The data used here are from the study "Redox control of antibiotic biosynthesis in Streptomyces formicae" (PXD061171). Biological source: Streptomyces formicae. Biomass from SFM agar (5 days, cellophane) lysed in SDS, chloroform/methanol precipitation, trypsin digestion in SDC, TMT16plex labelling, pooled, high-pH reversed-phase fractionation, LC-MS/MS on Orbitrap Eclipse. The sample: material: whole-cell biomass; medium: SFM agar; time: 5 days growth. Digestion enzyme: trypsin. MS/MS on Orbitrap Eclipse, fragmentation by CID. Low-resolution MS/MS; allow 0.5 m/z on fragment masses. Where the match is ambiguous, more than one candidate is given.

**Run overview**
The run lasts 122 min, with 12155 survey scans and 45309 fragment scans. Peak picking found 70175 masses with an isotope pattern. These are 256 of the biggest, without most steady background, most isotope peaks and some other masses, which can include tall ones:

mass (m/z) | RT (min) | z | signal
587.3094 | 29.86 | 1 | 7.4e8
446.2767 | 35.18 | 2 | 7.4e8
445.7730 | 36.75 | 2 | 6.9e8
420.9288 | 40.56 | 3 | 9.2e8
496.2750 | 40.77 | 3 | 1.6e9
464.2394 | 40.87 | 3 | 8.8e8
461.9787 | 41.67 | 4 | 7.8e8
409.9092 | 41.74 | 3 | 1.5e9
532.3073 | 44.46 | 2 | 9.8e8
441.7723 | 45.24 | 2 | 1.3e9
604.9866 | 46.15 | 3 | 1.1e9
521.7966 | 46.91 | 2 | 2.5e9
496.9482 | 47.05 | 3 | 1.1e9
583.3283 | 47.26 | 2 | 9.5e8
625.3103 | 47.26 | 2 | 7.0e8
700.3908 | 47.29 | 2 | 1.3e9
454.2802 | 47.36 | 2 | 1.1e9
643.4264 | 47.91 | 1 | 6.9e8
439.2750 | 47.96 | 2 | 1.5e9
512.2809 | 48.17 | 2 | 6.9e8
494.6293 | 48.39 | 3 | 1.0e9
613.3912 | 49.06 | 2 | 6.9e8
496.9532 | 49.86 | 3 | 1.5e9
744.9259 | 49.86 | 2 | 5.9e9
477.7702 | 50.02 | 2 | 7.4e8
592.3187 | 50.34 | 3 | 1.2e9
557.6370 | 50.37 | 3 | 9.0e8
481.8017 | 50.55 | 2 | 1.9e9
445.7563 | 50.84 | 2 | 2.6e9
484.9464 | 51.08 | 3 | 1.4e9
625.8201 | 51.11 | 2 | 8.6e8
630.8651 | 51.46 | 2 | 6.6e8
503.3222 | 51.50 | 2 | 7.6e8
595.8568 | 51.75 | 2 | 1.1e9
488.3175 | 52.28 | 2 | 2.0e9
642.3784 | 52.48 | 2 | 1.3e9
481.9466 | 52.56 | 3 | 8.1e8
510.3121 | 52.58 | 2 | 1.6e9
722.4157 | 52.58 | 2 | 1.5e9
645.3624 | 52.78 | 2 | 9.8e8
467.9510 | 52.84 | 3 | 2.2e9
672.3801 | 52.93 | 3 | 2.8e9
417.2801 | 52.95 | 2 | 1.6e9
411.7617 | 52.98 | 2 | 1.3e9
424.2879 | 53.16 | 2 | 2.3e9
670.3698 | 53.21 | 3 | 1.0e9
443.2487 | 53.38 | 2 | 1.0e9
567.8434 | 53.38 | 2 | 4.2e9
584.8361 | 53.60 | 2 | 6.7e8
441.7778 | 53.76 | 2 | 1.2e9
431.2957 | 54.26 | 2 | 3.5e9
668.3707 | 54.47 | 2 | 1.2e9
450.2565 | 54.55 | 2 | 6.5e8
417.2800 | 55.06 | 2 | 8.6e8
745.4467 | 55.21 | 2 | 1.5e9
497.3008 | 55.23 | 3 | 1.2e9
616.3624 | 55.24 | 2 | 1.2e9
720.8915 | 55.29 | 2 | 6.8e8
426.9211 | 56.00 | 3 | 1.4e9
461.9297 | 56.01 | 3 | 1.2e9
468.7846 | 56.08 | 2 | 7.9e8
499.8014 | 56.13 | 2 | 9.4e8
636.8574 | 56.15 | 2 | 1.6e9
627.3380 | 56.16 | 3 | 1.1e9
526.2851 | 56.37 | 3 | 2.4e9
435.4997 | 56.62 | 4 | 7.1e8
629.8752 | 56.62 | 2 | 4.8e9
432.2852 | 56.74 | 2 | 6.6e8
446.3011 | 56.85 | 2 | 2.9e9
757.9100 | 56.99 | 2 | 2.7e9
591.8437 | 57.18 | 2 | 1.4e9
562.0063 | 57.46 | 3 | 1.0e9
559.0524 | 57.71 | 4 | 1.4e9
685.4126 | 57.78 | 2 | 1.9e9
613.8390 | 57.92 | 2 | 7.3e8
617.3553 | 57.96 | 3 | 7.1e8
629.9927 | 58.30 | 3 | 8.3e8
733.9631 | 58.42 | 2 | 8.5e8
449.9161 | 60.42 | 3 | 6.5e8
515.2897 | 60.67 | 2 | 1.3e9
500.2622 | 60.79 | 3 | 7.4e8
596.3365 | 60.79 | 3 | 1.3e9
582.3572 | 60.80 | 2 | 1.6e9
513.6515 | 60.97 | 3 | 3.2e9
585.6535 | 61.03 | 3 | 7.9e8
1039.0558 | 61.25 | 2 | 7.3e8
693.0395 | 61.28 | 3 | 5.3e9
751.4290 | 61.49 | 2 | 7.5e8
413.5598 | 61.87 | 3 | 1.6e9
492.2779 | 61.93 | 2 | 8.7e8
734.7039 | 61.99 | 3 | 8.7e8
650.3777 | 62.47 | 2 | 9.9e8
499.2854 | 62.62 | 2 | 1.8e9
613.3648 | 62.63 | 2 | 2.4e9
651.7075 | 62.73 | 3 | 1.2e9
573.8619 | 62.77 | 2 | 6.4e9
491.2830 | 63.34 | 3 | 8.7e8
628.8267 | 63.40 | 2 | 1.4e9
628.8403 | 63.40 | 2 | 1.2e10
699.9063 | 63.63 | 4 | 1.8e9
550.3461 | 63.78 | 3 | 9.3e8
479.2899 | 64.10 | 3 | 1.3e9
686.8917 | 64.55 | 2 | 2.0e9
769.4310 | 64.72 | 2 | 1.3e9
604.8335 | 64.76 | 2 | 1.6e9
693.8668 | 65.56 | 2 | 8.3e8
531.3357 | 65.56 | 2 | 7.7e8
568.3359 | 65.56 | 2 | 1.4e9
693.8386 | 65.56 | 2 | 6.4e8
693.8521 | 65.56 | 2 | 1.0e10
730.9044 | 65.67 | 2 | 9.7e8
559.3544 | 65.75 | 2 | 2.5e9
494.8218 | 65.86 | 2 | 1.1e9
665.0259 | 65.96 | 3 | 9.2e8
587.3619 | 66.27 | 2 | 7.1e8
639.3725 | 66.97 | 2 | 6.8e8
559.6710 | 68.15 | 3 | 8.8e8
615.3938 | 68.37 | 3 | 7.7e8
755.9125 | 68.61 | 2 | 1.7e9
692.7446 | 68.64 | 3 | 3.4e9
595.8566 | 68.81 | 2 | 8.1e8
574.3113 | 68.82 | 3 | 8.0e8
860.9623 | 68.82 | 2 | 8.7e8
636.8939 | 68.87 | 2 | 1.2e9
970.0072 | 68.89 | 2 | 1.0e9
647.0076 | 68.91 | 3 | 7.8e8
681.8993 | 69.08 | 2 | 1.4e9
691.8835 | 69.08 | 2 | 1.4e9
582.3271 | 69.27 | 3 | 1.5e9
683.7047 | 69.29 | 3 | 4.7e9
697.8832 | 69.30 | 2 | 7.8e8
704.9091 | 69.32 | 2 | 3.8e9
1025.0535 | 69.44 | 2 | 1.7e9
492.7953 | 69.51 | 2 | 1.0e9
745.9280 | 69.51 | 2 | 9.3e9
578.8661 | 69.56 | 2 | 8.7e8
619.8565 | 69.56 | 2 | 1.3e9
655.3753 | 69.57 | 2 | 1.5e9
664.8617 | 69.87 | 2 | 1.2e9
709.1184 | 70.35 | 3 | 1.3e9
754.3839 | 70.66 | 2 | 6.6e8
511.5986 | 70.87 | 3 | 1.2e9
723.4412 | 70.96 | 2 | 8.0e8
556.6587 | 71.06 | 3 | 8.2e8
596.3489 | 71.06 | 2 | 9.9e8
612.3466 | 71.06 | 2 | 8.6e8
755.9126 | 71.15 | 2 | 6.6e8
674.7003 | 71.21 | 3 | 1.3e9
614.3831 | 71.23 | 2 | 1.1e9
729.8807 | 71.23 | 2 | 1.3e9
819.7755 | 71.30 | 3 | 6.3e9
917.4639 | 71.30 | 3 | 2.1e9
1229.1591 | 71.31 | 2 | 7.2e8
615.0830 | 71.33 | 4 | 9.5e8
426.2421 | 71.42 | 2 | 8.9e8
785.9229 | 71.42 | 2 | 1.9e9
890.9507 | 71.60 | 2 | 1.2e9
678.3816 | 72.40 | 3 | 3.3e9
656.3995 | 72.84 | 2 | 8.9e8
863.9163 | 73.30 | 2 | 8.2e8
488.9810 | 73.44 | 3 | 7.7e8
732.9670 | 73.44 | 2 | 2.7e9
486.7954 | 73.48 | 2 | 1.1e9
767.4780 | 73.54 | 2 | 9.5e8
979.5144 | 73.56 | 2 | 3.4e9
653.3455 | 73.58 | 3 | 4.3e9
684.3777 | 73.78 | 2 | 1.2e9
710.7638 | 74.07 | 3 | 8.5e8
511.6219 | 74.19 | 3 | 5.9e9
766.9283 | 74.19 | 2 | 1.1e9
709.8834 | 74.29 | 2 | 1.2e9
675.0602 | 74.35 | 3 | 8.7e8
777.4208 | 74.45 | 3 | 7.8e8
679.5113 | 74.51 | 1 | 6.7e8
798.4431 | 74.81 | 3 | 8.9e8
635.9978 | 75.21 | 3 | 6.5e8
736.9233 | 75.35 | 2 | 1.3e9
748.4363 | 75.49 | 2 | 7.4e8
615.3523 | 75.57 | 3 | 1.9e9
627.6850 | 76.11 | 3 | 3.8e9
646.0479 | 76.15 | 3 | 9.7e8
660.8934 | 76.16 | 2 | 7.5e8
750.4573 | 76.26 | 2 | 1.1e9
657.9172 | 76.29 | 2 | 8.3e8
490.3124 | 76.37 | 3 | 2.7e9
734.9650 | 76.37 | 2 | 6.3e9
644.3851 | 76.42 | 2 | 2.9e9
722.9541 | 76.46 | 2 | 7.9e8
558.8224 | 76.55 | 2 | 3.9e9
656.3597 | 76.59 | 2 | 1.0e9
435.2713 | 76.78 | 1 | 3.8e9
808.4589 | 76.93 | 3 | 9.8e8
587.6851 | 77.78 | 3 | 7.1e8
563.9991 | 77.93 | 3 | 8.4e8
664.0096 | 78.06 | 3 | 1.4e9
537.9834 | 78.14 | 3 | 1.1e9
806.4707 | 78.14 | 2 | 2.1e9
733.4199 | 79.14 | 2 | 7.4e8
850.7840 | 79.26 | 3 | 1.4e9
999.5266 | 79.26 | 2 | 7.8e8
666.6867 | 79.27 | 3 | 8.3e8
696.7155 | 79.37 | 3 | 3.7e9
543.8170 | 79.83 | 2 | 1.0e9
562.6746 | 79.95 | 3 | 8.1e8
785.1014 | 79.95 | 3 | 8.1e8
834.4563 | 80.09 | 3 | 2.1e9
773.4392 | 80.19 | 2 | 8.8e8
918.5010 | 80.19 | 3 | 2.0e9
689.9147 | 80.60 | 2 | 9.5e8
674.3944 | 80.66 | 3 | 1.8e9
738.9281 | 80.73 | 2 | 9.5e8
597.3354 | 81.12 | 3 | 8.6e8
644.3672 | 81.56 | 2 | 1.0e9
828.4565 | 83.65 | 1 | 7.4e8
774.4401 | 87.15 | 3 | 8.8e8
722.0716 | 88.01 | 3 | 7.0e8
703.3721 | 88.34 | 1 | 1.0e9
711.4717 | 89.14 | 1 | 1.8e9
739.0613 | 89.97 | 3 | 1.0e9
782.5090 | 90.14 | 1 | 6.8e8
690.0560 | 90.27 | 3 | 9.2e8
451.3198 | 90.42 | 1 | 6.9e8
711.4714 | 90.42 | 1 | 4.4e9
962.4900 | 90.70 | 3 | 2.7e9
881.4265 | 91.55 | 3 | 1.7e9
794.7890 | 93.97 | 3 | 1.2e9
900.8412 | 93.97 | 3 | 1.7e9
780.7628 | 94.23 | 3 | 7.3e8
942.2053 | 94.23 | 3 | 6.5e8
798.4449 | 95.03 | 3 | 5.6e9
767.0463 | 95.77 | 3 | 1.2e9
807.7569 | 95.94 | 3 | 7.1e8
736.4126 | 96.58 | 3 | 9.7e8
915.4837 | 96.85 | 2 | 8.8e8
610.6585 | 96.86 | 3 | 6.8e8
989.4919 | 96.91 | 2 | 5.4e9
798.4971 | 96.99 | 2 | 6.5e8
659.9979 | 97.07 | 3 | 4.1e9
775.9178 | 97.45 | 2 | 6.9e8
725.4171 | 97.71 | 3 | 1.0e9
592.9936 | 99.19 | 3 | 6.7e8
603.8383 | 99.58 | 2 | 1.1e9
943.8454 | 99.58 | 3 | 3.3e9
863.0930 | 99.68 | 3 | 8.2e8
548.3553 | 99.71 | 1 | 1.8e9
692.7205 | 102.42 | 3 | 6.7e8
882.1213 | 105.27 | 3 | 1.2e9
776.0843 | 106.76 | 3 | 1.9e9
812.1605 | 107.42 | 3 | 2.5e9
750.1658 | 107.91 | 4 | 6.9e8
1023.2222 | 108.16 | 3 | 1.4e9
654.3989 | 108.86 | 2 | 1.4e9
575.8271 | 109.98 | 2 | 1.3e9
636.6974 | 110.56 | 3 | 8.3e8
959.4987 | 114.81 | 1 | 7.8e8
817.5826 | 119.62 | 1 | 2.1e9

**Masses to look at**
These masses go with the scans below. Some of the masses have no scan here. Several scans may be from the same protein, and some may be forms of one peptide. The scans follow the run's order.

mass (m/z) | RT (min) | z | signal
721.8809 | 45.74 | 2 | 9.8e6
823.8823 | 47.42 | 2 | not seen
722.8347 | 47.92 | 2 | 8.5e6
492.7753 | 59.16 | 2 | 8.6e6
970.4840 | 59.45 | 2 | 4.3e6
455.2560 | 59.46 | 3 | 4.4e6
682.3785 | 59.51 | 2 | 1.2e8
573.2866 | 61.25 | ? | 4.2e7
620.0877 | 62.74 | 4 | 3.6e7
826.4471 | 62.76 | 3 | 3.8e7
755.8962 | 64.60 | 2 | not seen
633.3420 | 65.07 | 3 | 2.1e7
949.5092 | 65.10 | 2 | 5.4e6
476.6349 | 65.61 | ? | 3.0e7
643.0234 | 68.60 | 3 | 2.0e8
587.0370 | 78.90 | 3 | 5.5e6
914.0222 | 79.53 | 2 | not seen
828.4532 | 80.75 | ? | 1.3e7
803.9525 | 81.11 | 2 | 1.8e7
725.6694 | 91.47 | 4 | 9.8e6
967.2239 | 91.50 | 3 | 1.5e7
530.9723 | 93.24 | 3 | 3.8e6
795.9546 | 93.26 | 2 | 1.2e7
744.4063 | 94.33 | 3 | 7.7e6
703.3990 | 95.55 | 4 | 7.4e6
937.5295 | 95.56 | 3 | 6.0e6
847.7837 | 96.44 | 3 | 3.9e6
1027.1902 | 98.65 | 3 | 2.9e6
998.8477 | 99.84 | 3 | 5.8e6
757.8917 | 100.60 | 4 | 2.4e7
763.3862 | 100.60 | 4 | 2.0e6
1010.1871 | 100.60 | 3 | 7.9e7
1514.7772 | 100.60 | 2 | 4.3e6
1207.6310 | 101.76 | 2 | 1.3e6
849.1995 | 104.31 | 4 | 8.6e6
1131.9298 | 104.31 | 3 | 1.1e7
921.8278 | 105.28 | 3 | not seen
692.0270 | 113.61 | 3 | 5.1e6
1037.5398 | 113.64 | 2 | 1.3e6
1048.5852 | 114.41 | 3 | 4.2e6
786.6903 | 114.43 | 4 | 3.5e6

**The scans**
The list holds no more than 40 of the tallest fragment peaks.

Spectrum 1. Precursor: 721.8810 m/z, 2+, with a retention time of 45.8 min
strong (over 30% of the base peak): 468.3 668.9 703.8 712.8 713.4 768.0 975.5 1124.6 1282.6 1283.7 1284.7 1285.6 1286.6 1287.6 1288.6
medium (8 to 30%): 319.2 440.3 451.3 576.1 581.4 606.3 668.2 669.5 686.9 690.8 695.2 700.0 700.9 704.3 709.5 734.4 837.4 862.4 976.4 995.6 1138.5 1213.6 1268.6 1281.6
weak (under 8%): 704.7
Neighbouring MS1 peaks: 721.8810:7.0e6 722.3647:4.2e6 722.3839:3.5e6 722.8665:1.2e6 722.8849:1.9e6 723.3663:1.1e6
Identified fragments: y3 at 319.2, a1 at 440.3, b1 at 468.3, b2 at 581.4, y6 at 606.3, b3 at 709.5, prec-H2O 2+ at 712.8, y7 at 734.4, b4 at 837.4, y8 at 862.4, y9 at 975.5, y9 iso1 at 976.4, b6 at 995.6, b7 at 1124.6, b9 at 1268.6
Best candidate: (+304.21)-YLQQGTEGSR (0.99)
From: Myo-inositol 2-dehydrogenase (KY5_0161c, A0A291Q0G0)

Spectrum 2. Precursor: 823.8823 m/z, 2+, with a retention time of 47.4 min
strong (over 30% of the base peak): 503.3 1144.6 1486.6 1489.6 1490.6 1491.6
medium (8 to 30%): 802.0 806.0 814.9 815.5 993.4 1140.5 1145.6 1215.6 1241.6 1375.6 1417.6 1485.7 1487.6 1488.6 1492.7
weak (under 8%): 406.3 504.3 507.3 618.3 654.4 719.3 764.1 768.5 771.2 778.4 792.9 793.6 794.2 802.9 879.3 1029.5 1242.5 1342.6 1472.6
Identified fragments: b1 at 406.3, y4 at 503.3, y4 iso1 at 504.3, b2 at 507.3, y5 at 618.3, b3 at 654.4, y6 at 719.3, b4 at 768.5, prec-H2O 2+ at 814.9, y7 at 879.3, y8 at 993.4, b6 at 1029.5, y9 at 1140.5, b7 at 1144.6, b7 iso1 at 1145.6, b8 at 1215.6, y10 at 1241.6, y10 iso1 at 1242.5, b9 at 1375.6, b10 at 1472.6
Best candidate: (+304.21)-TTFNC(+57.02)TDAC(+57.02)PR (0.99)
From: Fumarate reductase iron-sulfur subunit (KY5_4958c, A0A291QEN2)

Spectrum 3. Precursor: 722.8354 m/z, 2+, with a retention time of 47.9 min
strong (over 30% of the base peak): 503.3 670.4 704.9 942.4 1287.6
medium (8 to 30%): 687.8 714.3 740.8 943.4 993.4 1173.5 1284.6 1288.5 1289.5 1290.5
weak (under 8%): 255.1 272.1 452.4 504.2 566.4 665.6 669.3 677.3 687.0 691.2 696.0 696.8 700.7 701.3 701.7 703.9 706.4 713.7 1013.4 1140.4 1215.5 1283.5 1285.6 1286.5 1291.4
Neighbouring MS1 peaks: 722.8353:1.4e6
Against scan 2, this peptide measures about 202.09 Da lighter. The peaks in common include scan 2's y4 and y8. Shifted by that mass: that scan's b3 to 452.4 (b1 here), b4 to 566.4 (b2 here), b7 to 942.4 (b5 here), b8 to 1013.4 (b6 here), b9 to 1173.5 (b7 here).
Identified fragments: y2-NH3 at 255.1, y2 at 272.1, b1 at 452.4, y4 at 503.3, y4 iso1 at 504.2, b2 at 566.4, y6-H2O at 701.3, b5 at 942.4, b5 iso1 at 943.4, y8 at 993.4, b6 at 1013.4, b7 at 1173.5
Best candidate: (+304.21)-FNC(+57.02)TDAC(+57.02)PR (0.99)
From: Fumarate reductase iron-sulfur subunit (KY5_4958c, A0A291QEN2)

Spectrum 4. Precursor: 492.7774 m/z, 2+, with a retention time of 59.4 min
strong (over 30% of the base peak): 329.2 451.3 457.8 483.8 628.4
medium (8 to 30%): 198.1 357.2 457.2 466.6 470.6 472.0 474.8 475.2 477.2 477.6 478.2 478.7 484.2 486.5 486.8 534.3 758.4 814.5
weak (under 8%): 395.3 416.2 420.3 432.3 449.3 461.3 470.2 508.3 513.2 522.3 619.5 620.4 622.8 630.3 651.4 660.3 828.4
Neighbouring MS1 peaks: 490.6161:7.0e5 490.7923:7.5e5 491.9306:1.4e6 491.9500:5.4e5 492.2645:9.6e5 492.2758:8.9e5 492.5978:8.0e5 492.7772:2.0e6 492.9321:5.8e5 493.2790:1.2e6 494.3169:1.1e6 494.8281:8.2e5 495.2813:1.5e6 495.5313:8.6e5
Identified fragments: no assignments
Best candidate: not identified

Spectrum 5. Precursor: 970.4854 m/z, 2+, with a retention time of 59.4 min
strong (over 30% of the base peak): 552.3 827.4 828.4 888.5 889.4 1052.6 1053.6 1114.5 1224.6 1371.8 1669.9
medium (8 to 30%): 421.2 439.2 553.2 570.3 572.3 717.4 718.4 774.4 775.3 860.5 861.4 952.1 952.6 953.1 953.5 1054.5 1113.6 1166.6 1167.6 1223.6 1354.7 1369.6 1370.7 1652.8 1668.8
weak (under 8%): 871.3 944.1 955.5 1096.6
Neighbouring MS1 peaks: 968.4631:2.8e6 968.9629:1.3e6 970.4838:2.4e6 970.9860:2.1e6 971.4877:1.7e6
Identified fragments: no assignments
Best candidate: no reliable match

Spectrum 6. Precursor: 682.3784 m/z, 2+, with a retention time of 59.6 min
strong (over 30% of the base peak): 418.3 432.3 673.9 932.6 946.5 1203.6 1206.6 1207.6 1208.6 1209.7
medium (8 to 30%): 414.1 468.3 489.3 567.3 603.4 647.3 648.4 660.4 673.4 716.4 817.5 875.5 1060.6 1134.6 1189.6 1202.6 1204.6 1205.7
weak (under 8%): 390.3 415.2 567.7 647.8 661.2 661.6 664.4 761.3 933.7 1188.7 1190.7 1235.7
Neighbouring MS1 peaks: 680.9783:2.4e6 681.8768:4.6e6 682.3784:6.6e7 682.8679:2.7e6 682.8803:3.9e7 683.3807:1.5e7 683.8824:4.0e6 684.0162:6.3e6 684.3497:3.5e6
Identified fragments: a1 at 390.3, y3-H2O at 414.1, b1 at 418.3, y3 at 432.3, b2 at 489.3, b3 at 603.4, prec-H2O 2+ at 673.4, b4 at 716.4, y6 at 761.3, b5 at 817.5, y7 at 875.5, b6 at 932.6, b6 iso1 at 933.7, y8 at 946.5, b7 at 1060.6, b8 at 1189.6, b8 iso1 at 1190.7
Best candidate: (+304.21)-LANLTDQER (0.99)
From: Putative two-component system response transcriptional regulator (KY5_4132c, A0A291QBH0)

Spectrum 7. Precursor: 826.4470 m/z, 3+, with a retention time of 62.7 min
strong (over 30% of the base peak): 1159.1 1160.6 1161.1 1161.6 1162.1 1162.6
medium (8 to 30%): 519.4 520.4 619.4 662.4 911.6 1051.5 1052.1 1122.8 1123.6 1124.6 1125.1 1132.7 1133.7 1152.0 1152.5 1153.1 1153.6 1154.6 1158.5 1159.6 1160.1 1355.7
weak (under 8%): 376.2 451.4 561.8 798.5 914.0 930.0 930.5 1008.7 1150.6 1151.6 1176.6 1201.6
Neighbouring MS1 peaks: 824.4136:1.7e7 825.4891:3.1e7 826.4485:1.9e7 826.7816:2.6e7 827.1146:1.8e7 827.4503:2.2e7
Identified fragments: b1 at 376.2, y1 at 451.4, y7 2+ at 561.8, y3 at 619.4, y9 2+ at 662.4, b5 at 798.5, b6 at 911.6, y13 2+ at 914.0, b14 2+ at 930.0, y16 2+ at 1051.5, y7 at 1122.8, y7 iso1 at 1123.6, b8 at 1154.6, b10 at 1355.7
Best candidate: (+304.21)-ASTSFLNESNPSYRPAK(+304.21) (0.90)
From: ABC-type dipeptide transport system, periplasmic component (KY5_2634, A0A291Q7R3)

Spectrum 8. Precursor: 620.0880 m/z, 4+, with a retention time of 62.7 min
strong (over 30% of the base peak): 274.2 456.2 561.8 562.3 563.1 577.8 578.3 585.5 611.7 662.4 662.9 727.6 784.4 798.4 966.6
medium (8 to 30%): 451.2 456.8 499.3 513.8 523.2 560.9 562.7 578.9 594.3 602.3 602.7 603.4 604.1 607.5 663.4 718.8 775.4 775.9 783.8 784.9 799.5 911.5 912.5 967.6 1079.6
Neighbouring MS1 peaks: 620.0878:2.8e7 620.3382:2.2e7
The same neutral mass as scan 7, at another charge and at about the same time. The peaks in common include that scan's b5, b6, y1, y7 2+ and y9 2+.
Identified fragments: y1 at 451.2, y11 3+ at 523.2, y12 3+ at 560.9, y7 2+ at 561.8, b8 2+ at 578.3, y3-NH3 at 602.3, y9 2+ at 662.4, y4 at 775.4, y11 2+ at 784.4, b5 at 798.4, b5 iso1 at 799.5, b6 at 911.5
Best candidate: (+304.21)-ASTSFLNESNPSYRPAK(+304.21) (0.90)
From: ABC-type dipeptide transport system, periplasmic component (KY5_2634, A0A291Q7R3)

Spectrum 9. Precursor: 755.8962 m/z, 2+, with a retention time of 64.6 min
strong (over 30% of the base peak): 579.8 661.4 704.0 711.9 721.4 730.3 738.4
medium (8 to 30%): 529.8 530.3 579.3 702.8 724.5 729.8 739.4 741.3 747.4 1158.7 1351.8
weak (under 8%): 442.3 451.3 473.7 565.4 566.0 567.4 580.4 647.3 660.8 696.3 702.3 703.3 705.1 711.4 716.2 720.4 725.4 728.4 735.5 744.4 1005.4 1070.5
Identified fragments: no assignments
Best candidate: no peptide assigned

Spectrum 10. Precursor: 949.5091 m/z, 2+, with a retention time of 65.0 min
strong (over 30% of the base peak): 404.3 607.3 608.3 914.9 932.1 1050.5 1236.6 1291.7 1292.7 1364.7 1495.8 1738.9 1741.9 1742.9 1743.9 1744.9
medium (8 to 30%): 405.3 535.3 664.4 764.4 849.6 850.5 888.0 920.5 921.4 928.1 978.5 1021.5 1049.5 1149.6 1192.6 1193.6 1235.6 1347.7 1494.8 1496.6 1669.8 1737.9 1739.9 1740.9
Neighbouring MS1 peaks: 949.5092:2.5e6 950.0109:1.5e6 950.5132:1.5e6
Identified fragments: b1 at 404.3, b2 at 535.3, y5 at 607.3, b5 at 849.6, b6 at 920.5, y9 at 978.5, b7 at 1021.5, y10 at 1049.5, b9 at 1192.6, y12 at 1235.6, b10 at 1291.7, y14 at 1494.8
Best candidate: (+304.21)-VMQSVATNGVPATYR (0.99)
From: Myo-inositol 2-dehydrogenase (KY5_0161c, A0A291Q0G0)

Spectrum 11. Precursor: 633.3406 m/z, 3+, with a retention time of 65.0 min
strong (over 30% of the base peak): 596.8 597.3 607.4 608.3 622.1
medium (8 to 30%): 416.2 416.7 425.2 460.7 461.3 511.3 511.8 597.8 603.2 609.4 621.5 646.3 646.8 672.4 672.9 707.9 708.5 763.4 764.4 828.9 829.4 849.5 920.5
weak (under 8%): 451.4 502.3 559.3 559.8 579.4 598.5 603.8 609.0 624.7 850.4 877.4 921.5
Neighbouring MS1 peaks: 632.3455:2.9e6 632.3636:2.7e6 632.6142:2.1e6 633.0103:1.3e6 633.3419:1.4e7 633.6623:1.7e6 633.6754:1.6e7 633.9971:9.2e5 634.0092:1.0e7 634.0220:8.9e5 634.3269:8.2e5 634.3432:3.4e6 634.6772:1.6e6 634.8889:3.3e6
The same neutral mass as scan 10, in a different charge state and at about the same time. Recurring here: that scan's b5, b6 and y5.
Identified fragments: b7-H2O 2+ at 502.3, b7 2+ at 511.3, b8-H2O 2+ at 559.3, b9 2+ at 596.8, y5 at 607.4, y5 iso1 at 608.3, b10 2+ at 646.8, y7 at 763.4, b5 at 849.5, b5 iso1 at 850.4, y8 at 877.4, b6 at 920.5, b6 iso1 at 921.5
Best candidate: (+304.21)-VMQSVATNGVPATYR (0.90)
From: Myo-inositol 2-dehydrogenase (KY5_0161c, A0A291Q0G0)

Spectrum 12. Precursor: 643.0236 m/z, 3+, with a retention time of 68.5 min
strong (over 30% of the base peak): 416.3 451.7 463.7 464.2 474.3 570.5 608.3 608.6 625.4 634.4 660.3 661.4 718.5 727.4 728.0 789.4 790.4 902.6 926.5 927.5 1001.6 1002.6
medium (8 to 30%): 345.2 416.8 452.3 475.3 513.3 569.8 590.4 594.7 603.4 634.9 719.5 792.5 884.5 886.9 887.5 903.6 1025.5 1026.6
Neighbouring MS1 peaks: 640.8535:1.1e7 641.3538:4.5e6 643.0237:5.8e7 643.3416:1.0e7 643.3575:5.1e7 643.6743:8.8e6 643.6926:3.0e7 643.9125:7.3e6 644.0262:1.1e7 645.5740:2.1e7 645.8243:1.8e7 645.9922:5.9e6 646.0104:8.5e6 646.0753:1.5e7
Identified fragments: y3 at 345.2, y8 2+ at 464.2, y4 at 474.3, y4 iso1 at 475.3, y9 2+ at 513.3, b8 2+ at 569.8, b3 at 590.4, b9 2+ at 634.4, y6 at 660.3, b4 at 718.5, b4 iso1 at 719.5, b11 2+ at 727.4, y7 at 789.4, y7 iso1 at 790.4, b6-H2O at 884.5, b6 at 902.6, y8 at 926.5, y8 iso1 at 927.5, b7 at 1001.6, y9 at 1025.5
Best candidate: (+304.21)-LTAQLAVHEADEGLR (0.99)
From: Uncharacterized protein (KY5_0425, A0A291Q1P0)

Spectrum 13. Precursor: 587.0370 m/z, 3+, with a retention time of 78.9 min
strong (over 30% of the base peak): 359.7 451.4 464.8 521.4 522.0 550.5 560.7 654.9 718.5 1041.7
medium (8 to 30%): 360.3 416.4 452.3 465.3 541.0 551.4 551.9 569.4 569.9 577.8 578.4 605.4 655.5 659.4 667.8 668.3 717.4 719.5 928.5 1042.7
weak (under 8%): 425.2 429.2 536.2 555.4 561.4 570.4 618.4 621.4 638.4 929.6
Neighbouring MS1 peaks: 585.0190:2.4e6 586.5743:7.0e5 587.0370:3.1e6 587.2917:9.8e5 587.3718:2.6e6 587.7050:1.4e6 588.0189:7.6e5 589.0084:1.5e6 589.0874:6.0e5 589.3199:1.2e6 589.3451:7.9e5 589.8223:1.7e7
Identified fragments: y4 2+ at 359.7, y5 2+ at 416.4, b6 2+ at 429.2, y1 at 451.4, y1 iso1 at 452.3, b7 2+ at 464.8, b8 2+ at 521.4, y8 2+ at 536.2, y2 at 550.5, y2 iso1 at 551.4, b9 2+ at 569.9, b10 2+ at 605.4, y3 at 621.4, b11 2+ at 654.9, y4 at 718.5, y4 iso1 at 719.5, b7 at 928.5, b7 iso1 at 929.6, b8 at 1041.7, b8 iso1 at 1042.7
Best candidate: (+304.21)-VIGDPAALPAVK(+304.21) (0.99)
From: Putative ABC transporter ATP-binding protein (KY5_7779, A0A291QMP8)

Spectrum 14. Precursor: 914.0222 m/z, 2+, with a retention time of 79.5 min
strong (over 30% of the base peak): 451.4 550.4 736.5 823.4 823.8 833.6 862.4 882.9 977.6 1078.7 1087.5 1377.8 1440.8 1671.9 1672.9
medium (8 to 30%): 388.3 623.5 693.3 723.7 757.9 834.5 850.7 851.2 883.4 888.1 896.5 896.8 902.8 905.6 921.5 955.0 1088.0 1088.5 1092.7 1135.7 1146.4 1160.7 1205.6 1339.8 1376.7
Identified fragments: y1 at 451.4, a3 at 550.4, y3 at 623.5, b4 at 693.3, y4 at 736.5, b6 at 921.5, b11 at 1376.7
Best candidate: (+304.21)-ATTDLDAVLGDK(+304.21) (0.55); or other (0.45)
From: Myo-inositol 2-dehydrogenase (KY5_0161c, A0A291Q0G0), if the peptide is right

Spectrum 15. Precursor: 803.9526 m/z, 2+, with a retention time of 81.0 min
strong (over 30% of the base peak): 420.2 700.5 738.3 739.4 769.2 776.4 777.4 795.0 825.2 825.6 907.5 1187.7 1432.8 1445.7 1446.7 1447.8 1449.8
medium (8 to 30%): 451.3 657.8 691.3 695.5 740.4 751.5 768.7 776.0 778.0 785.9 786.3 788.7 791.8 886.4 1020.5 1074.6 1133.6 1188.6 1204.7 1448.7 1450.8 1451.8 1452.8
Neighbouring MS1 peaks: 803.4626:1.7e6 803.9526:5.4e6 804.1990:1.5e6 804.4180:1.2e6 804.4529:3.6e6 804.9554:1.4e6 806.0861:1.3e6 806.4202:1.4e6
Identified fragments: b1 at 420.2, y6 at 700.5, prec-H2O 2+ at 795.0, y8 at 886.4, b6 at 907.5, b7 at 1020.5, y10 at 1074.6, b8 at 1133.6, y11 at 1187.7, y11 iso1 at 1188.6, b9 at 1204.7, b11 at 1432.8
Best candidate: (+304.21)-DLSTADLIALDR (0.99)
From: Adenosylmethionine-8-amino-7-oxononanoate aminotransferase (bioA, A0A291Q0Z5)

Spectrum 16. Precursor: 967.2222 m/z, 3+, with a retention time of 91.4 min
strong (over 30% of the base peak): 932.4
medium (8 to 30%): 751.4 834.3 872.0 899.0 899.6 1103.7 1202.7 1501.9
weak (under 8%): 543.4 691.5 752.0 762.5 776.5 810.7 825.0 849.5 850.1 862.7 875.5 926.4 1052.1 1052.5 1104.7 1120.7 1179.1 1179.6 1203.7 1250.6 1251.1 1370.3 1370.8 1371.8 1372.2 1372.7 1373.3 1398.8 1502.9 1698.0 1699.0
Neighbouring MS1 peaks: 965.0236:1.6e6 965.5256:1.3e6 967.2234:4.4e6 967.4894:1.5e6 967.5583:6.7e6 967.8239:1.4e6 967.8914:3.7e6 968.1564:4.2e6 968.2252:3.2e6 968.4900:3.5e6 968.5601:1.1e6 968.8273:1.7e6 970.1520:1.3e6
Identified fragments: y5 at 543.4, b4 at 691.5, y11 2+ at 751.4, b5 at 762.5, y13 2+ at 849.5, b6 at 875.5, y14 2+ at 899.0, b8 at 1103.7, b8 iso1 at 1104.7, b17 2+ at 1179.1, b9 at 1202.7, b9 iso1 at 1203.7, b11 at 1398.8, y11 at 1501.9, y11 iso1 at 1502.9, y13 at 1698.0, y13 iso1 at 1699.0
Best candidate: (+304.21)-SGELALLDVPVPGC(+57.02)K(+304.21)PDGVLVR (0.90)
From: Myo-inositol 2-dehydrogenase (KY5_0161c, A0A291Q0G0)

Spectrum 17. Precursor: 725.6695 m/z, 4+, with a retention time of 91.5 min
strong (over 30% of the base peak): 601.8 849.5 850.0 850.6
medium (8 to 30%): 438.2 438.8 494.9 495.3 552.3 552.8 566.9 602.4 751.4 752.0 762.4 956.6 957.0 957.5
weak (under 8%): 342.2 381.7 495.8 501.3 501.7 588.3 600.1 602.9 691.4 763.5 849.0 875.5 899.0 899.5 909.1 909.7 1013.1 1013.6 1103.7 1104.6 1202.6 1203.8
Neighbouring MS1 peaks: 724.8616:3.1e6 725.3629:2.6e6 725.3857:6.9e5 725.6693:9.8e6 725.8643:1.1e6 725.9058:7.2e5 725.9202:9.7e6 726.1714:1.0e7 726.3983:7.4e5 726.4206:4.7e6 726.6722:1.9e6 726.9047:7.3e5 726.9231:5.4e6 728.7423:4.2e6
The same neutral mass as scan 16, at another charge and at about the same time. Recurring here: that scan's b4, b5, b6, b8, b9, y11 2+, y13 2+ and y14 2+.
Identified fragments: b6 2+ at 438.2, b7 2+ at 494.9, b8 2+ at 552.3, y13 3+ at 566.9, b9 2+ at 601.8, b4 at 691.4, y11 2+ at 751.4, b5 at 762.4, b5 iso1 at 763.5, y13 2+ at 850.0, b6 at 875.5, y14 2+ at 899.0, y15 2+ at 956.6, y16 2+ at 1013.1, b8 at 1103.7, b8 iso1 at 1104.6, b9 at 1202.6, b9 iso1 at 1203.8
Best candidate: (+304.21)-SGELALLDVPVPGC(+57.02)K(+304.21)PDGVLVR (0.90)
From: Myo-inositol 2-dehydrogenase (KY5_0161c, A0A291Q0G0)

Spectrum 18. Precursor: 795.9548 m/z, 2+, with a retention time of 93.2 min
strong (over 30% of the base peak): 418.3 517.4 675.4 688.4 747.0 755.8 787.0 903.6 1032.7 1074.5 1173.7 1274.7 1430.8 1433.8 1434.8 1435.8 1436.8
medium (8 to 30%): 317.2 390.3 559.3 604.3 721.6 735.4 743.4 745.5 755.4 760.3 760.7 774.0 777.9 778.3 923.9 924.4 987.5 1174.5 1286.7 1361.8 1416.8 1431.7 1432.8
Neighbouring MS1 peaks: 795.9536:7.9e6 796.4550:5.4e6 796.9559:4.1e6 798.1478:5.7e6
Identified fragments: y3 at 317.2, a1 at 390.3, b1 at 418.3, b2 at 517.4, y5 at 559.3, b3 at 604.3, b4 at 675.4, y6 at 688.4, prec-H2O 2+ at 787.0, b6 at 903.6, y9 at 987.5, b7 at 1032.7, y10 at 1074.5, y11 at 1173.7, y11 iso1 at 1174.5, b9 at 1274.7, b11 at 1416.8
Best candidate: (+304.21)-LVSALDELEAAR (0.99)
From: Uncharacterized protein (KY5_1559, A0A291Q517)

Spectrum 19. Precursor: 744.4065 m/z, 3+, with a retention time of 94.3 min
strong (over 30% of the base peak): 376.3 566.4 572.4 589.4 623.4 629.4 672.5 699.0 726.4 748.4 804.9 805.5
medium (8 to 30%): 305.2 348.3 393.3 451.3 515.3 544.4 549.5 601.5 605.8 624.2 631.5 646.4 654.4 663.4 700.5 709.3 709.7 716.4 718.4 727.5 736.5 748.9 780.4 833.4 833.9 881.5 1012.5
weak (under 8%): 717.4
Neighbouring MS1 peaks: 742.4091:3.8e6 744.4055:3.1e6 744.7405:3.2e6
Identified fragments: y1 at 451.3, b8 2+ at 549.5, y2 at 566.4, b9 2+ at 605.8, y3 at 623.4, b10-H2O 2+ at 654.4, b10 2+ at 663.4, b11 2+ at 699.0, b4 at 709.3, y4-H2O at 718.4, y11 2+ at 726.4, y4 at 736.5, b12 2+ at 748.4, b5 at 780.4, b13 2+ at 804.9, b14 2+ at 833.4, b6 at 881.5
Best candidate: (+304.21)-GFAEATTDLDAVLGDK(+304.21) (0.90)
From: Myo-inositol 2-dehydrogenase (KY5_0161c, A0A291Q0G0)

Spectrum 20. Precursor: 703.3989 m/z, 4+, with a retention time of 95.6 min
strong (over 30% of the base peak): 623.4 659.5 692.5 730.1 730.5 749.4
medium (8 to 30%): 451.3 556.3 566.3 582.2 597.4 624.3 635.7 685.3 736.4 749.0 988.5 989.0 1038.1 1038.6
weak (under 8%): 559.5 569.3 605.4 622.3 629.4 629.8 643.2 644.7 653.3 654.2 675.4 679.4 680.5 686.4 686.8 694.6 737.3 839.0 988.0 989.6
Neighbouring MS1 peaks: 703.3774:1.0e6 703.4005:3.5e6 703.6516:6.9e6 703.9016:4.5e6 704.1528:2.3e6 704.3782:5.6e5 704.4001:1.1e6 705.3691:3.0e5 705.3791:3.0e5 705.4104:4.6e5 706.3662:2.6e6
Against scan 19, this peptide measures about 579.37 Da heavier. Shared peaks include scan 19's y1, y2, y3 and y4. Moved by the same mass, divided by the ion's charge: scan 19's b8 2+ to 839.0 (b10 2+ here), b11 2+ to 988.5 (b13 2+ here).
Identified fragments: y1 at 451.3, y2 at 566.3, y3-H2O at 605.4, y3 at 623.4, y3 iso1 at 624.3, b7 2+ at 680.5, y4 at 736.4, b10 2+ at 839.0, b13 2+ at 988.5
Best candidate: (+304.21)-K(+304.21)FGFAEATTDLDAVLGDK(+304.21) (0.99)
From: Myo-inositol 2-dehydrogenase (KY5_0161c, A0A291Q0G0)

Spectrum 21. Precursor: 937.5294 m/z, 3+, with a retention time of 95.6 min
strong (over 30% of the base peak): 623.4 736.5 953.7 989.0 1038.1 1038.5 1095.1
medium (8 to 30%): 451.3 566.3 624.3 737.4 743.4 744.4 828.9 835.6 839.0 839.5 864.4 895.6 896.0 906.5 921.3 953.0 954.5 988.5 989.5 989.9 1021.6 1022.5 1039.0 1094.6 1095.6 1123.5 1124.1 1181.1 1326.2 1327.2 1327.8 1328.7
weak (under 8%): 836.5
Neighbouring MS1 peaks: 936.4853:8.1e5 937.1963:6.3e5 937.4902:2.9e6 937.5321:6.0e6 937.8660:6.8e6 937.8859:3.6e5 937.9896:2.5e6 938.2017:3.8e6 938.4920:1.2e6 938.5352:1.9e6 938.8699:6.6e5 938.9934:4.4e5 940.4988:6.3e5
Same neutral mass as scan 20, in a different charge state and at about the same time. Shared peaks include scan 20's b10 2+, y1, y2, y3 and y4.
Identified fragments: y1 at 451.3, y2 at 566.3, y3 at 623.4, y3 iso1 at 624.3, y4 at 736.5, y5 at 835.6, y5 iso1 at 836.5, b10 2+ at 839.5, b11 2+ at 896.0, y6 at 906.5, b12 2+ at 953.0, b13 2+ at 989.0, y7 at 1021.6, b14 2+ at 1038.5, b15 2+ at 1094.6, b16 2+ at 1123.5, b17 2+ at 1181.1
Best candidate: (+304.21)-K(+304.21)FGFAEATTDLDAVLGDK(+304.21) (0.99)
From: Myo-inositol 2-dehydrogenase (KY5_0161c, A0A291Q0G0)

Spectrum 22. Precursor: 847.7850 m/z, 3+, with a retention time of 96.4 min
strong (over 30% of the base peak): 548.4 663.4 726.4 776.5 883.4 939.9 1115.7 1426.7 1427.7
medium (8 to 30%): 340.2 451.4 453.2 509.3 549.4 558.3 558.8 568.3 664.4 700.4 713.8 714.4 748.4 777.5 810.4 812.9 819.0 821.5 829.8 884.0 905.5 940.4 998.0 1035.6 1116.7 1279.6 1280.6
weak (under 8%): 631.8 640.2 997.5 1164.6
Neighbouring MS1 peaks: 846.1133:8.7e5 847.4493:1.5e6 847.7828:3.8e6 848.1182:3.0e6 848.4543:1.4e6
Identified fragments: y1 at 451.4, y5 2+ at 453.2, y2 at 548.4, y2 iso1 at 549.4, y7 2+ at 558.3, b9 2+ at 640.2, y3 at 663.4, y3 iso1 at 664.4, b10 2+ at 713.8, b5 at 748.4, y4 at 776.5, y4 iso1 at 777.5, b12 2+ at 819.0, a6 at 821.5, b13 2+ at 883.4, y5 at 905.5, b14 2+ at 939.9, b15 2+ at 997.5, b7 at 1035.6, y7 at 1115.7, y7 iso1 at 1116.7, b8 at 1164.6, b9 at 1279.6, b9 iso1 at 1280.6, b10 at 1426.7, b10 iso1 at 1427.7
Best candidate: (+304.21)-VSADATWEDFPLEIDPK(+304.21) (0.99)
From: Fumarate reductase iron-sulfur subunit (KY5_4958c, A0A291QEN2)

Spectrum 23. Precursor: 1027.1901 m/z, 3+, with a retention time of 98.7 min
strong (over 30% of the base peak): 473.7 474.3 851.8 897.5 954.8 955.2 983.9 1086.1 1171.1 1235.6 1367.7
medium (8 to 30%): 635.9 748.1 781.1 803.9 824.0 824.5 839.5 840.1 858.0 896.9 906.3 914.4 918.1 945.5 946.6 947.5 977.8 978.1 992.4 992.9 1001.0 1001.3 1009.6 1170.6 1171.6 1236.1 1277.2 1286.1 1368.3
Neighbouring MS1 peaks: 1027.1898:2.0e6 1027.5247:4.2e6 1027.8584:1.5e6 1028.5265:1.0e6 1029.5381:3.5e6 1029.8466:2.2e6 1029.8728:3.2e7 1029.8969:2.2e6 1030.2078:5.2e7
Identified fragments: b6 2+ at 473.7, b19 3+ at 781.1, b12 2+ at 803.9, b20 3+ at 824.0, y7 at 839.5, b14 2+ or y16-H2O 2+ at 896.9, b6 at 946.6, b6 iso1 at 947.5, b23 3+ at 954.8, b24 3+ at 983.9, b19 2+ at 1171.1, b20 2+ at 1235.6, b21 2+ at 1286.1
Best candidate: (+304.21)-GRVDVDPLISHIADFDDAVETYQSL (0.85); or other (0.15)
From: Myo-inositol 2-dehydrogenase (KY5_0161c, A0A291Q0G0)

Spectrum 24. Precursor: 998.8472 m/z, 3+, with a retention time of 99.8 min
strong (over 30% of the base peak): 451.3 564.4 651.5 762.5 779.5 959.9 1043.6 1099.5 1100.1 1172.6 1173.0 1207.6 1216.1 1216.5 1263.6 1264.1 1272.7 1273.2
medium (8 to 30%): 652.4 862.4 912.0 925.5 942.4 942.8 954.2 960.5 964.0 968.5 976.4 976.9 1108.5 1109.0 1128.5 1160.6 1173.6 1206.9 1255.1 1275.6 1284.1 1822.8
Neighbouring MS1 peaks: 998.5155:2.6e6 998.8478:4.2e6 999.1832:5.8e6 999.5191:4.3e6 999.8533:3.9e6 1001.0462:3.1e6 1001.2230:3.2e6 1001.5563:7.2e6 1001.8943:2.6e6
Identified fragments: y1 at 451.3, y2 at 564.4, y3 at 651.5, y3 iso1 at 652.4, y4-NH3 at 762.5, y4 at 779.5, b16 2+ at 862.4, b17 2+ at 912.0, y5-NH3 at 925.5, y5 at 942.4, b18 2+ at 976.9, y6 at 1043.6, b20-H2O 2+ at 1099.5, b20 2+ at 1109.0, b11 at 1160.6, b21 2+ at 1173.0, b22-H2O 2+ at 1206.9, b22 2+ at 1216.5, b23-H2O 2+ at 1263.6, b23 2+ at 1272.7, b12 at 1275.6, y20 2+ at 1284.1, b17 at 1822.8
Best candidate: VDVDPLISHIADFDDAVETYQSLK(+304.21) (0.99)
From: Myo-inositol 2-dehydrogenase (KY5_0161c, A0A291Q0G0)

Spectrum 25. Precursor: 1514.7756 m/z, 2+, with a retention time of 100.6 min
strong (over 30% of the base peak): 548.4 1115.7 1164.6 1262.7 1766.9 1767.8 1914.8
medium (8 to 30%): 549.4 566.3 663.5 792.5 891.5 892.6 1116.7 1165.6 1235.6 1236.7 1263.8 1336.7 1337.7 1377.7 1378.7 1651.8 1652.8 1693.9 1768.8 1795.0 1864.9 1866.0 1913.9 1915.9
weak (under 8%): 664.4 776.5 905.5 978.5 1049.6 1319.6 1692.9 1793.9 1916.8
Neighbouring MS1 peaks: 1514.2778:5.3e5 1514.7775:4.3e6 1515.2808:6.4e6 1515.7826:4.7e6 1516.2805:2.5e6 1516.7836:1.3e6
Against scan 22, this peptide measures about 487.20 Da heavier. The peaks in common include scan 22's y2, y4, y5 and y7. Moved by the same mass: scan 22's b5 to 1235.6 (b9 here), b8 to 1651.8 (b12 here), b9 to 1766.9 (b13 here), b10 to 1913.9 (b14 here).
Identified fragments: y2 at 548.4, b2 at 566.3, y3 or b3 at 663.5, y4 at 776.5, b4 at 792.5, b5 at 891.5, b5 iso1 at 892.6, y5 at 905.5, b6 at 978.5, b7 at 1049.6, y7 at 1115.7, y7 iso1 at 1116.7, b8 at 1164.6, b8 iso1 at 1165.6, b9 at 1235.6, b9 iso1 at 1236.7, y8 at 1262.7, y8 iso1 at 1263.8, b10-NH3 at 1319.6, b10 at 1336.7, b10 iso1 at 1337.7, y9 at 1377.7, y9 iso1 at 1378.7, b12 at 1651.8, y11 at 1692.9, b13 at 1766.9, y12 at 1793.9, y13 at 1864.9, b14 at 1913.9
Best candidate: (+304.21)-FNPEVSADATWEDFPLEIDPK(+304.21) (0.99)
From: Fumarate reductase iron-sulfur subunit (KY5_4958c, A0A291QEN2)

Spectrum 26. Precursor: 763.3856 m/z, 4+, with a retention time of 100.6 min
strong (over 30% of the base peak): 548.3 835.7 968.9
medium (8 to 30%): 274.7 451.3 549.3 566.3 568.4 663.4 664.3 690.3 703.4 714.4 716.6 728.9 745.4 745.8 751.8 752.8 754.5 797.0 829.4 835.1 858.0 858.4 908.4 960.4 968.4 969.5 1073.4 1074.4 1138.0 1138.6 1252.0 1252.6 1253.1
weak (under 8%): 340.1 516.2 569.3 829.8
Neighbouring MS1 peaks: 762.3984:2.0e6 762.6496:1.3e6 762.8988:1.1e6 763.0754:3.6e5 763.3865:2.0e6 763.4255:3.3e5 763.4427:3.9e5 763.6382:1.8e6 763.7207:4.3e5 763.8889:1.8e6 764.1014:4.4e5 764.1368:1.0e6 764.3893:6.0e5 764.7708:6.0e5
Identified fragments: no assignments
Best candidate: unknown

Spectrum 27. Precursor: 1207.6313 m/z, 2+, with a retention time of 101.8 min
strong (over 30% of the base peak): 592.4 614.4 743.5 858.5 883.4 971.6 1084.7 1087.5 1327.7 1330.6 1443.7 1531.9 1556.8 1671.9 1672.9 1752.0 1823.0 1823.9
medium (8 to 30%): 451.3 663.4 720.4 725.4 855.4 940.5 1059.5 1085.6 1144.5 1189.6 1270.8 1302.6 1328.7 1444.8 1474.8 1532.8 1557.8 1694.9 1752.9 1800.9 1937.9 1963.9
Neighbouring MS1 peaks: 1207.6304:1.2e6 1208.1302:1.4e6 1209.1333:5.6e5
Identified fragments: no assignments
Best candidate: no confident match

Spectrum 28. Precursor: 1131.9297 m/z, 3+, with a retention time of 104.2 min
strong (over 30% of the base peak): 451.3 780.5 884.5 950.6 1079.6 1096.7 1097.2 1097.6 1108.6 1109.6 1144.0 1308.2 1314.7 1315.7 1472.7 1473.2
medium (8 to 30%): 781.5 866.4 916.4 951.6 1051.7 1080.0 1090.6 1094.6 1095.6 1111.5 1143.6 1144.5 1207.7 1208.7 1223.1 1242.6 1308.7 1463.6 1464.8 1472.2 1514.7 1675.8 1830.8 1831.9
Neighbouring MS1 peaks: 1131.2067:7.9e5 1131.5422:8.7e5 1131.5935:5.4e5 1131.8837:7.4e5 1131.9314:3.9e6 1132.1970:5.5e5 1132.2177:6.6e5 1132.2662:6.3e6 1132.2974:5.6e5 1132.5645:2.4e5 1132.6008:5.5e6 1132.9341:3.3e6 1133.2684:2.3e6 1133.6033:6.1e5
Identified fragments: y1 at 451.3, y4 at 780.5, y4 iso1 at 781.5, b13 2+ or b5-H2O at 866.4, b5 at 884.5, b14 2+ at 916.4, y6 at 950.6, y6 iso1 at 951.6, y7 at 1051.7, y8-H2O at 1090.6, b7 at 1094.6, b7 iso1 at 1095.6, y8 at 1108.6, y8 iso1 at 1109.6, b18 2+ at 1144.0, y9 at 1207.7, y9 iso1 at 1208.7, b20 2+ at 1223.1, b21-H2O 2+ or b21-NH3 2+ at 1242.6, b9 at 1314.7, b9 iso1 at 1315.7, y11 at 1464.8, b25 2+ at 1472.7, b11 at 1514.7, b14 at 1830.8
Best candidate: (+304.21)-LDSYTPLGYSLC(+57.02)GVVEQVGTGIDDVK(+304.21) (0.90)
From: Myo-inositol 2-dehydrogenase (KY5_0161c, A0A291Q0G0)

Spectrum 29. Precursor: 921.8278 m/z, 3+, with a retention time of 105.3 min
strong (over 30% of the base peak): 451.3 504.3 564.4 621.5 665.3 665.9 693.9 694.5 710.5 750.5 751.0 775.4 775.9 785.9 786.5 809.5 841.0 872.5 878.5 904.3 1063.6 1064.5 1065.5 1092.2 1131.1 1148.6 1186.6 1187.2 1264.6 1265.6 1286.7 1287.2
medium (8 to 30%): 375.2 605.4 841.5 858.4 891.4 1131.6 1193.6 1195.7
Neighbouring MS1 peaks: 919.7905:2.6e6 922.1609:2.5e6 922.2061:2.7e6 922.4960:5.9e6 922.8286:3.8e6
Identified fragments: y3 at 375.2, y4 or b3 at 504.3, y5 at 605.4, b11 2+ at 665.3, b12 2+ at 693.9, b13 2+ at 750.5, b14 2+ at 785.9, b15-H2O 2+ at 841.5, b7 at 872.5, y7 at 878.5, y8 at 1064.5, y9 at 1193.6, y10 at 1264.6, y10 iso1 at 1265.6
Best candidate: (+304.21)-AGAALLASEQLGIAEWC(+57.02)LTETVR (0.90)
From: Butyryl-CoA dehydrogenase (KY5_0786c, A0A291Q2W0)

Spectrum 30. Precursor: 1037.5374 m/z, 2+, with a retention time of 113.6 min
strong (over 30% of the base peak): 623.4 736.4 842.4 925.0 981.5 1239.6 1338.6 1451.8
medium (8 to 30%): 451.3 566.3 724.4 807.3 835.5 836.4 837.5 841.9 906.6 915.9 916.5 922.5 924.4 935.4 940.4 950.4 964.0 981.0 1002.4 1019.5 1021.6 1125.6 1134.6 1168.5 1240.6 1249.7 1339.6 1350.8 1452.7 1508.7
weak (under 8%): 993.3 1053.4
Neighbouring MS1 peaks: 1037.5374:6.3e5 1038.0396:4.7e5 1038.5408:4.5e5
Compared with scan 19, the neutral mass is about 157.14 Da lighter. The peaks in common include scan 19's y1, y2, y3 and y4. Moved by the same mass: scan 19's b6 to 724.4 (b7 here).
Identified fragments: y1 at 451.3, y2 at 566.3, y3 at 623.4, b7 at 724.4, y4 at 736.4, b8-H2O at 807.3, y5 at 835.5, y6 at 906.6, y15 2+ at 935.4, b9 at 940.4, y16 2+ at 964.0, y7 at 1021.6, b10 at 1053.4, y8 at 1134.6, b11 at 1168.5, b12 at 1239.6, b12 iso1 at 1240.6, y9 at 1249.7, b13 at 1338.6, b13 iso1 at 1339.6, y10 at 1350.8, y11 at 1451.8, y11 iso1 at 1452.7, b15 at 1508.7
Best candidate: FGFAEATTDLDAVLGDK(+304.21) (0.99)
From: Myo-inositol 2-dehydrogenase (KY5_0161c, A0A291Q0G0)

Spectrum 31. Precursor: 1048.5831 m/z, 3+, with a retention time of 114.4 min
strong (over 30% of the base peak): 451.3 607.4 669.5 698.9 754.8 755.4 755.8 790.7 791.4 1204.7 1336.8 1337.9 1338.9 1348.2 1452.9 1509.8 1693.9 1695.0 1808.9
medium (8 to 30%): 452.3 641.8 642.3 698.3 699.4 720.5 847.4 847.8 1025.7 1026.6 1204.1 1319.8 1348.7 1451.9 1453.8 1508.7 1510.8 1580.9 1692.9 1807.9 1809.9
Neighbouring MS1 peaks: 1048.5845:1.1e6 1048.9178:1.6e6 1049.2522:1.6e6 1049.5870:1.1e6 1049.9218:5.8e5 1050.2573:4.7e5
Identified fragments: y1 at 451.3, y1 iso1 at 452.3, y3 at 607.4, b9 2+ at 642.3, b10 2+ at 698.3, y4 at 720.5, b12 2+ at 790.7, b13 2+ at 847.4, y7 at 1025.7, y7 iso1 at 1026.6, b20-H2O 2+ or b20-NH3 2+ at 1204.1, y10-NH3 at 1319.8, y10 at 1336.8, y11 at 1451.9, b11 at 1508.7, b13 at 1692.9, b14 at 1807.9
Best candidate: (+304.21)-DVADAYVDELIALDPITGTFLGVK(+304.21) (0.90)
From: Uncharacterized protein (KY5_0425, A0A291Q1P0)

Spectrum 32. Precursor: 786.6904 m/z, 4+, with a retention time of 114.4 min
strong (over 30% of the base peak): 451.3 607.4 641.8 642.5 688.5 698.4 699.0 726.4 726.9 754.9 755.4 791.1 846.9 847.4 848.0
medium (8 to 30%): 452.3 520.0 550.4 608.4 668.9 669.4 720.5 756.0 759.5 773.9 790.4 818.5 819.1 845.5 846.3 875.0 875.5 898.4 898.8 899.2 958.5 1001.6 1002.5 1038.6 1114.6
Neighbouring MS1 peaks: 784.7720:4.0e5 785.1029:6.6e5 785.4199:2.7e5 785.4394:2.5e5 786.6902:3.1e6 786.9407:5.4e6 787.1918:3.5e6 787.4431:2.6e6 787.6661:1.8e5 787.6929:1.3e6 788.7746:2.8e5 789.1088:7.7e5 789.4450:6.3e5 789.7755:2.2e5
The same neutral mass as scan 31, at another charge and at about the same time. The peaks in common include that scan's b12 2+, b13 2+, y1, y3 and y4.
Identified fragments: y1 at 451.3, y1 iso1 at 452.3, b7 2+ at 520.0, y2 at 550.4, y3 at 607.4, y3 iso1 at 608.4, y10 2+ at 668.9, y4 at 720.5, b12 2+ at 790.4, y13 2+ at 818.5, b13 2+ at 846.9, y14 2+ at 875.0, b7 at 1038.6
Best candidate: (+304.21)-DVADAYVDELIALDPITGTFLGVK(+304.21) (0.90)
From: Uncharacterized protein (KY5_0425, A0A291Q1P0)

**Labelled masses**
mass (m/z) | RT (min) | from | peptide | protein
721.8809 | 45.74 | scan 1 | (+304.21)-YLQQGTEGSR | Myo-inositol 2-dehydrogenase (A0A291Q0G0)
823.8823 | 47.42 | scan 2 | (+304.21)-TTFNC(+57.02)TDAC(+57.02)PR | Fumarate reductase iron-sulfur subunit (A0A291QEN2)
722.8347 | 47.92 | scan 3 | (+304.21)-FNC(+57.02)TDAC(+57.02)PR | Fumarate reductase iron-sulfur subunit (A0A291QEN2)
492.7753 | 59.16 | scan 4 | unlabelled | -
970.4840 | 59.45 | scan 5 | unlabelled | -
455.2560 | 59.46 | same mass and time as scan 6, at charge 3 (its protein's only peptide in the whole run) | (+304.21)-LANLTDQER | Putative two-component system response transcriptional regulator (A0A291QBH0) (rests on one peptide)
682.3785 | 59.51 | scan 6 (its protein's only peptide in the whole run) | (+304.21)-LANLTDQER | Putative two-component system response transcriptional regulator (A0A291QBH0) (rests on one peptide)
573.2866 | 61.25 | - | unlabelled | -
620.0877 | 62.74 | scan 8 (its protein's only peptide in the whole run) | (+304.21)-ASTSFLNESNPSYRPAK(+304.21) | ABC-type dipeptide transport system, periplasmic component (A0A291Q7R3) (rests on one peptide)
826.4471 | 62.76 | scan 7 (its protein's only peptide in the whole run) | (+304.21)-ASTSFLNESNPSYRPAK(+304.21) | ABC-type dipeptide transport system, periplasmic component (A0A291Q7R3) (rests on one peptide)
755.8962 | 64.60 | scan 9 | unlabelled | -
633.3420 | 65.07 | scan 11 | (+304.21)-VMQSVATNGVPATYR | Myo-inositol 2-dehydrogenase (A0A291Q0G0)
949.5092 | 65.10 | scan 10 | (+304.21)-VMQSVATNGVPATYR | Myo-inositol 2-dehydrogenase (A0A291Q0G0)
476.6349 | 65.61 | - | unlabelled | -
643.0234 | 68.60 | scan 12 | (+304.21)-LTAQLAVHEADEGLR | Uncharacterized protein (A0A291Q1P0)
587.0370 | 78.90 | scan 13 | (+304.21)-VIGDPAALPAVK(+304.21) | Putative ABC transporter ATP-binding protein (A0A291QMP8)
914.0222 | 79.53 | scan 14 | (+304.21)-ATTDLDAVLGDK(+304.21) (uncertain) | Myo-inositol 2-dehydrogenase (A0A291Q0G0), if the peptide is right
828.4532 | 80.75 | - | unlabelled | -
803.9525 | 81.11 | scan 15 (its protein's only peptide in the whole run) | (+304.21)-DLSTADLIALDR | bioA (rests on one peptide)
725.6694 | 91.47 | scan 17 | (+304.21)-SGELALLDVPVPGC(+57.02)K(+304.21)PDGVLVR | Myo-inositol 2-dehydrogenase (A0A291Q0G0)
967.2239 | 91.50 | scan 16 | (+304.21)-SGELALLDVPVPGC(+57.02)K(+304.21)PDGVLVR | Myo-inositol 2-dehydrogenase (A0A291Q0G0)
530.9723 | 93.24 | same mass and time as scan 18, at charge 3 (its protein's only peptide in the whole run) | (+304.21)-LVSALDELEAAR | Uncharacterized protein (A0A291Q517) (rests on one peptide)
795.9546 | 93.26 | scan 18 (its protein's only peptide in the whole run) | (+304.21)-LVSALDELEAAR | Uncharacterized protein (A0A291Q517) (rests on one peptide)
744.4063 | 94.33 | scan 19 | (+304.21)-GFAEATTDLDAVLGDK(+304.21) | Myo-inositol 2-dehydrogenase (A0A291Q0G0)
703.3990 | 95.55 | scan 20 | (+304.21)-K(+304.21)FGFAEATTDLDAVLGDK(+304.21) | Myo-inositol 2-dehydrogenase (A0A291Q0G0)
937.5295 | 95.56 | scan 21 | (+304.21)-K(+304.21)FGFAEATTDLDAVLGDK(+304.21) | Myo-inositol 2-dehydrogenase (A0A291Q0G0)
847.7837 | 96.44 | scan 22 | (+304.21)-VSADATWEDFPLEIDPK(+304.21) | Fumarate reductase iron-sulfur subunit (A0A291QEN2)
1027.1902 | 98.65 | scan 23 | (+304.21)-GRVDVDPLISHIADFDDAVETYQSL | Myo-inositol 2-dehydrogenase (A0A291Q0G0)
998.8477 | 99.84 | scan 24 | VDVDPLISHIADFDDAVETYQSLK(+304.21) | Myo-inositol 2-dehydrogenase (A0A291Q0G0)
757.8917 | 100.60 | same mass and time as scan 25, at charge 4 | (+304.21)-FNPEVSADATWEDFPLEIDPK(+304.21) | Fumarate reductase iron-sulfur subunit (A0A291QEN2)
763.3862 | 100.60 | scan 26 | unlabelled | -
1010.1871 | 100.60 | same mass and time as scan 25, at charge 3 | (+304.21)-FNPEVSADATWEDFPLEIDPK(+304.21) | Fumarate reductase iron-sulfur subunit (A0A291QEN2)
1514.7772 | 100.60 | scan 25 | (+304.21)-FNPEVSADATWEDFPLEIDPK(+304.21) | Fumarate reductase iron-sulfur subunit (A0A291QEN2)
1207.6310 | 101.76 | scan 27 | unlabelled | -
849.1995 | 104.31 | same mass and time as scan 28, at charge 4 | (+304.21)-LDSYTPLGYSLC(+57.02)GVVEQVGTGIDDVK(+304.21) | Myo-inositol 2-dehydrogenase (A0A291Q0G0)
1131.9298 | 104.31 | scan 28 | (+304.21)-LDSYTPLGYSLC(+57.02)GVVEQVGTGIDDVK(+304.21) | Myo-inositol 2-dehydrogenase (A0A291Q0G0)
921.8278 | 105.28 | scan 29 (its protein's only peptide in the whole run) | (+304.21)-AGAALLASEQLGIAEWC(+57.02)LTETVR | Butyryl-CoA dehydrogenase (A0A291Q2W0) (rests on one peptide)
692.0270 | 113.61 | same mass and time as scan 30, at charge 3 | FGFAEATTDLDAVLGDK(+304.21) | Myo-inositol 2-dehydrogenase (A0A291Q0G0)
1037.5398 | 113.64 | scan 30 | FGFAEATTDLDAVLGDK(+304.21) | Myo-inositol 2-dehydrogenase (A0A291Q0G0)
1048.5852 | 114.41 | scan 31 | (+304.21)-DVADAYVDELIALDPITGTFLGVK(+304.21) | Uncharacterized protein (A0A291Q1P0)
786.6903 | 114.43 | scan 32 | (+304.21)-DVADAYVDELIALDPITGTFLGVK(+304.21) | Uncharacterized protein (A0A291Q1P0)

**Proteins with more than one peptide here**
- Scans 1, 10, 11, 16, 17, 19, 20, 21, 23, 24, 28 and 30: 9 peptides of Myo-inositol 2-dehydrogenase (KY5_0161c, A0A291Q0G0). These scans cover residues 10-31, 67-81, 87-112, 334-359, 452-469 and 568-577 of its 728 residues. Scan 14 may belong here too.
- Scans 2, 3, 22 and 25: 4 peptides of Fumarate reductase iron-sulfur subunit (KY5_4958c, A0A291QEN2). These scans cover residues 32-52 and 226-236 of its 256 residues.
- Scans 12, 31 and 32: 2 peptides of Uncharacterized protein (KY5_0425, A0A291Q1P0). These scans cover residues 17-40 and 93-107 of its 570 residues.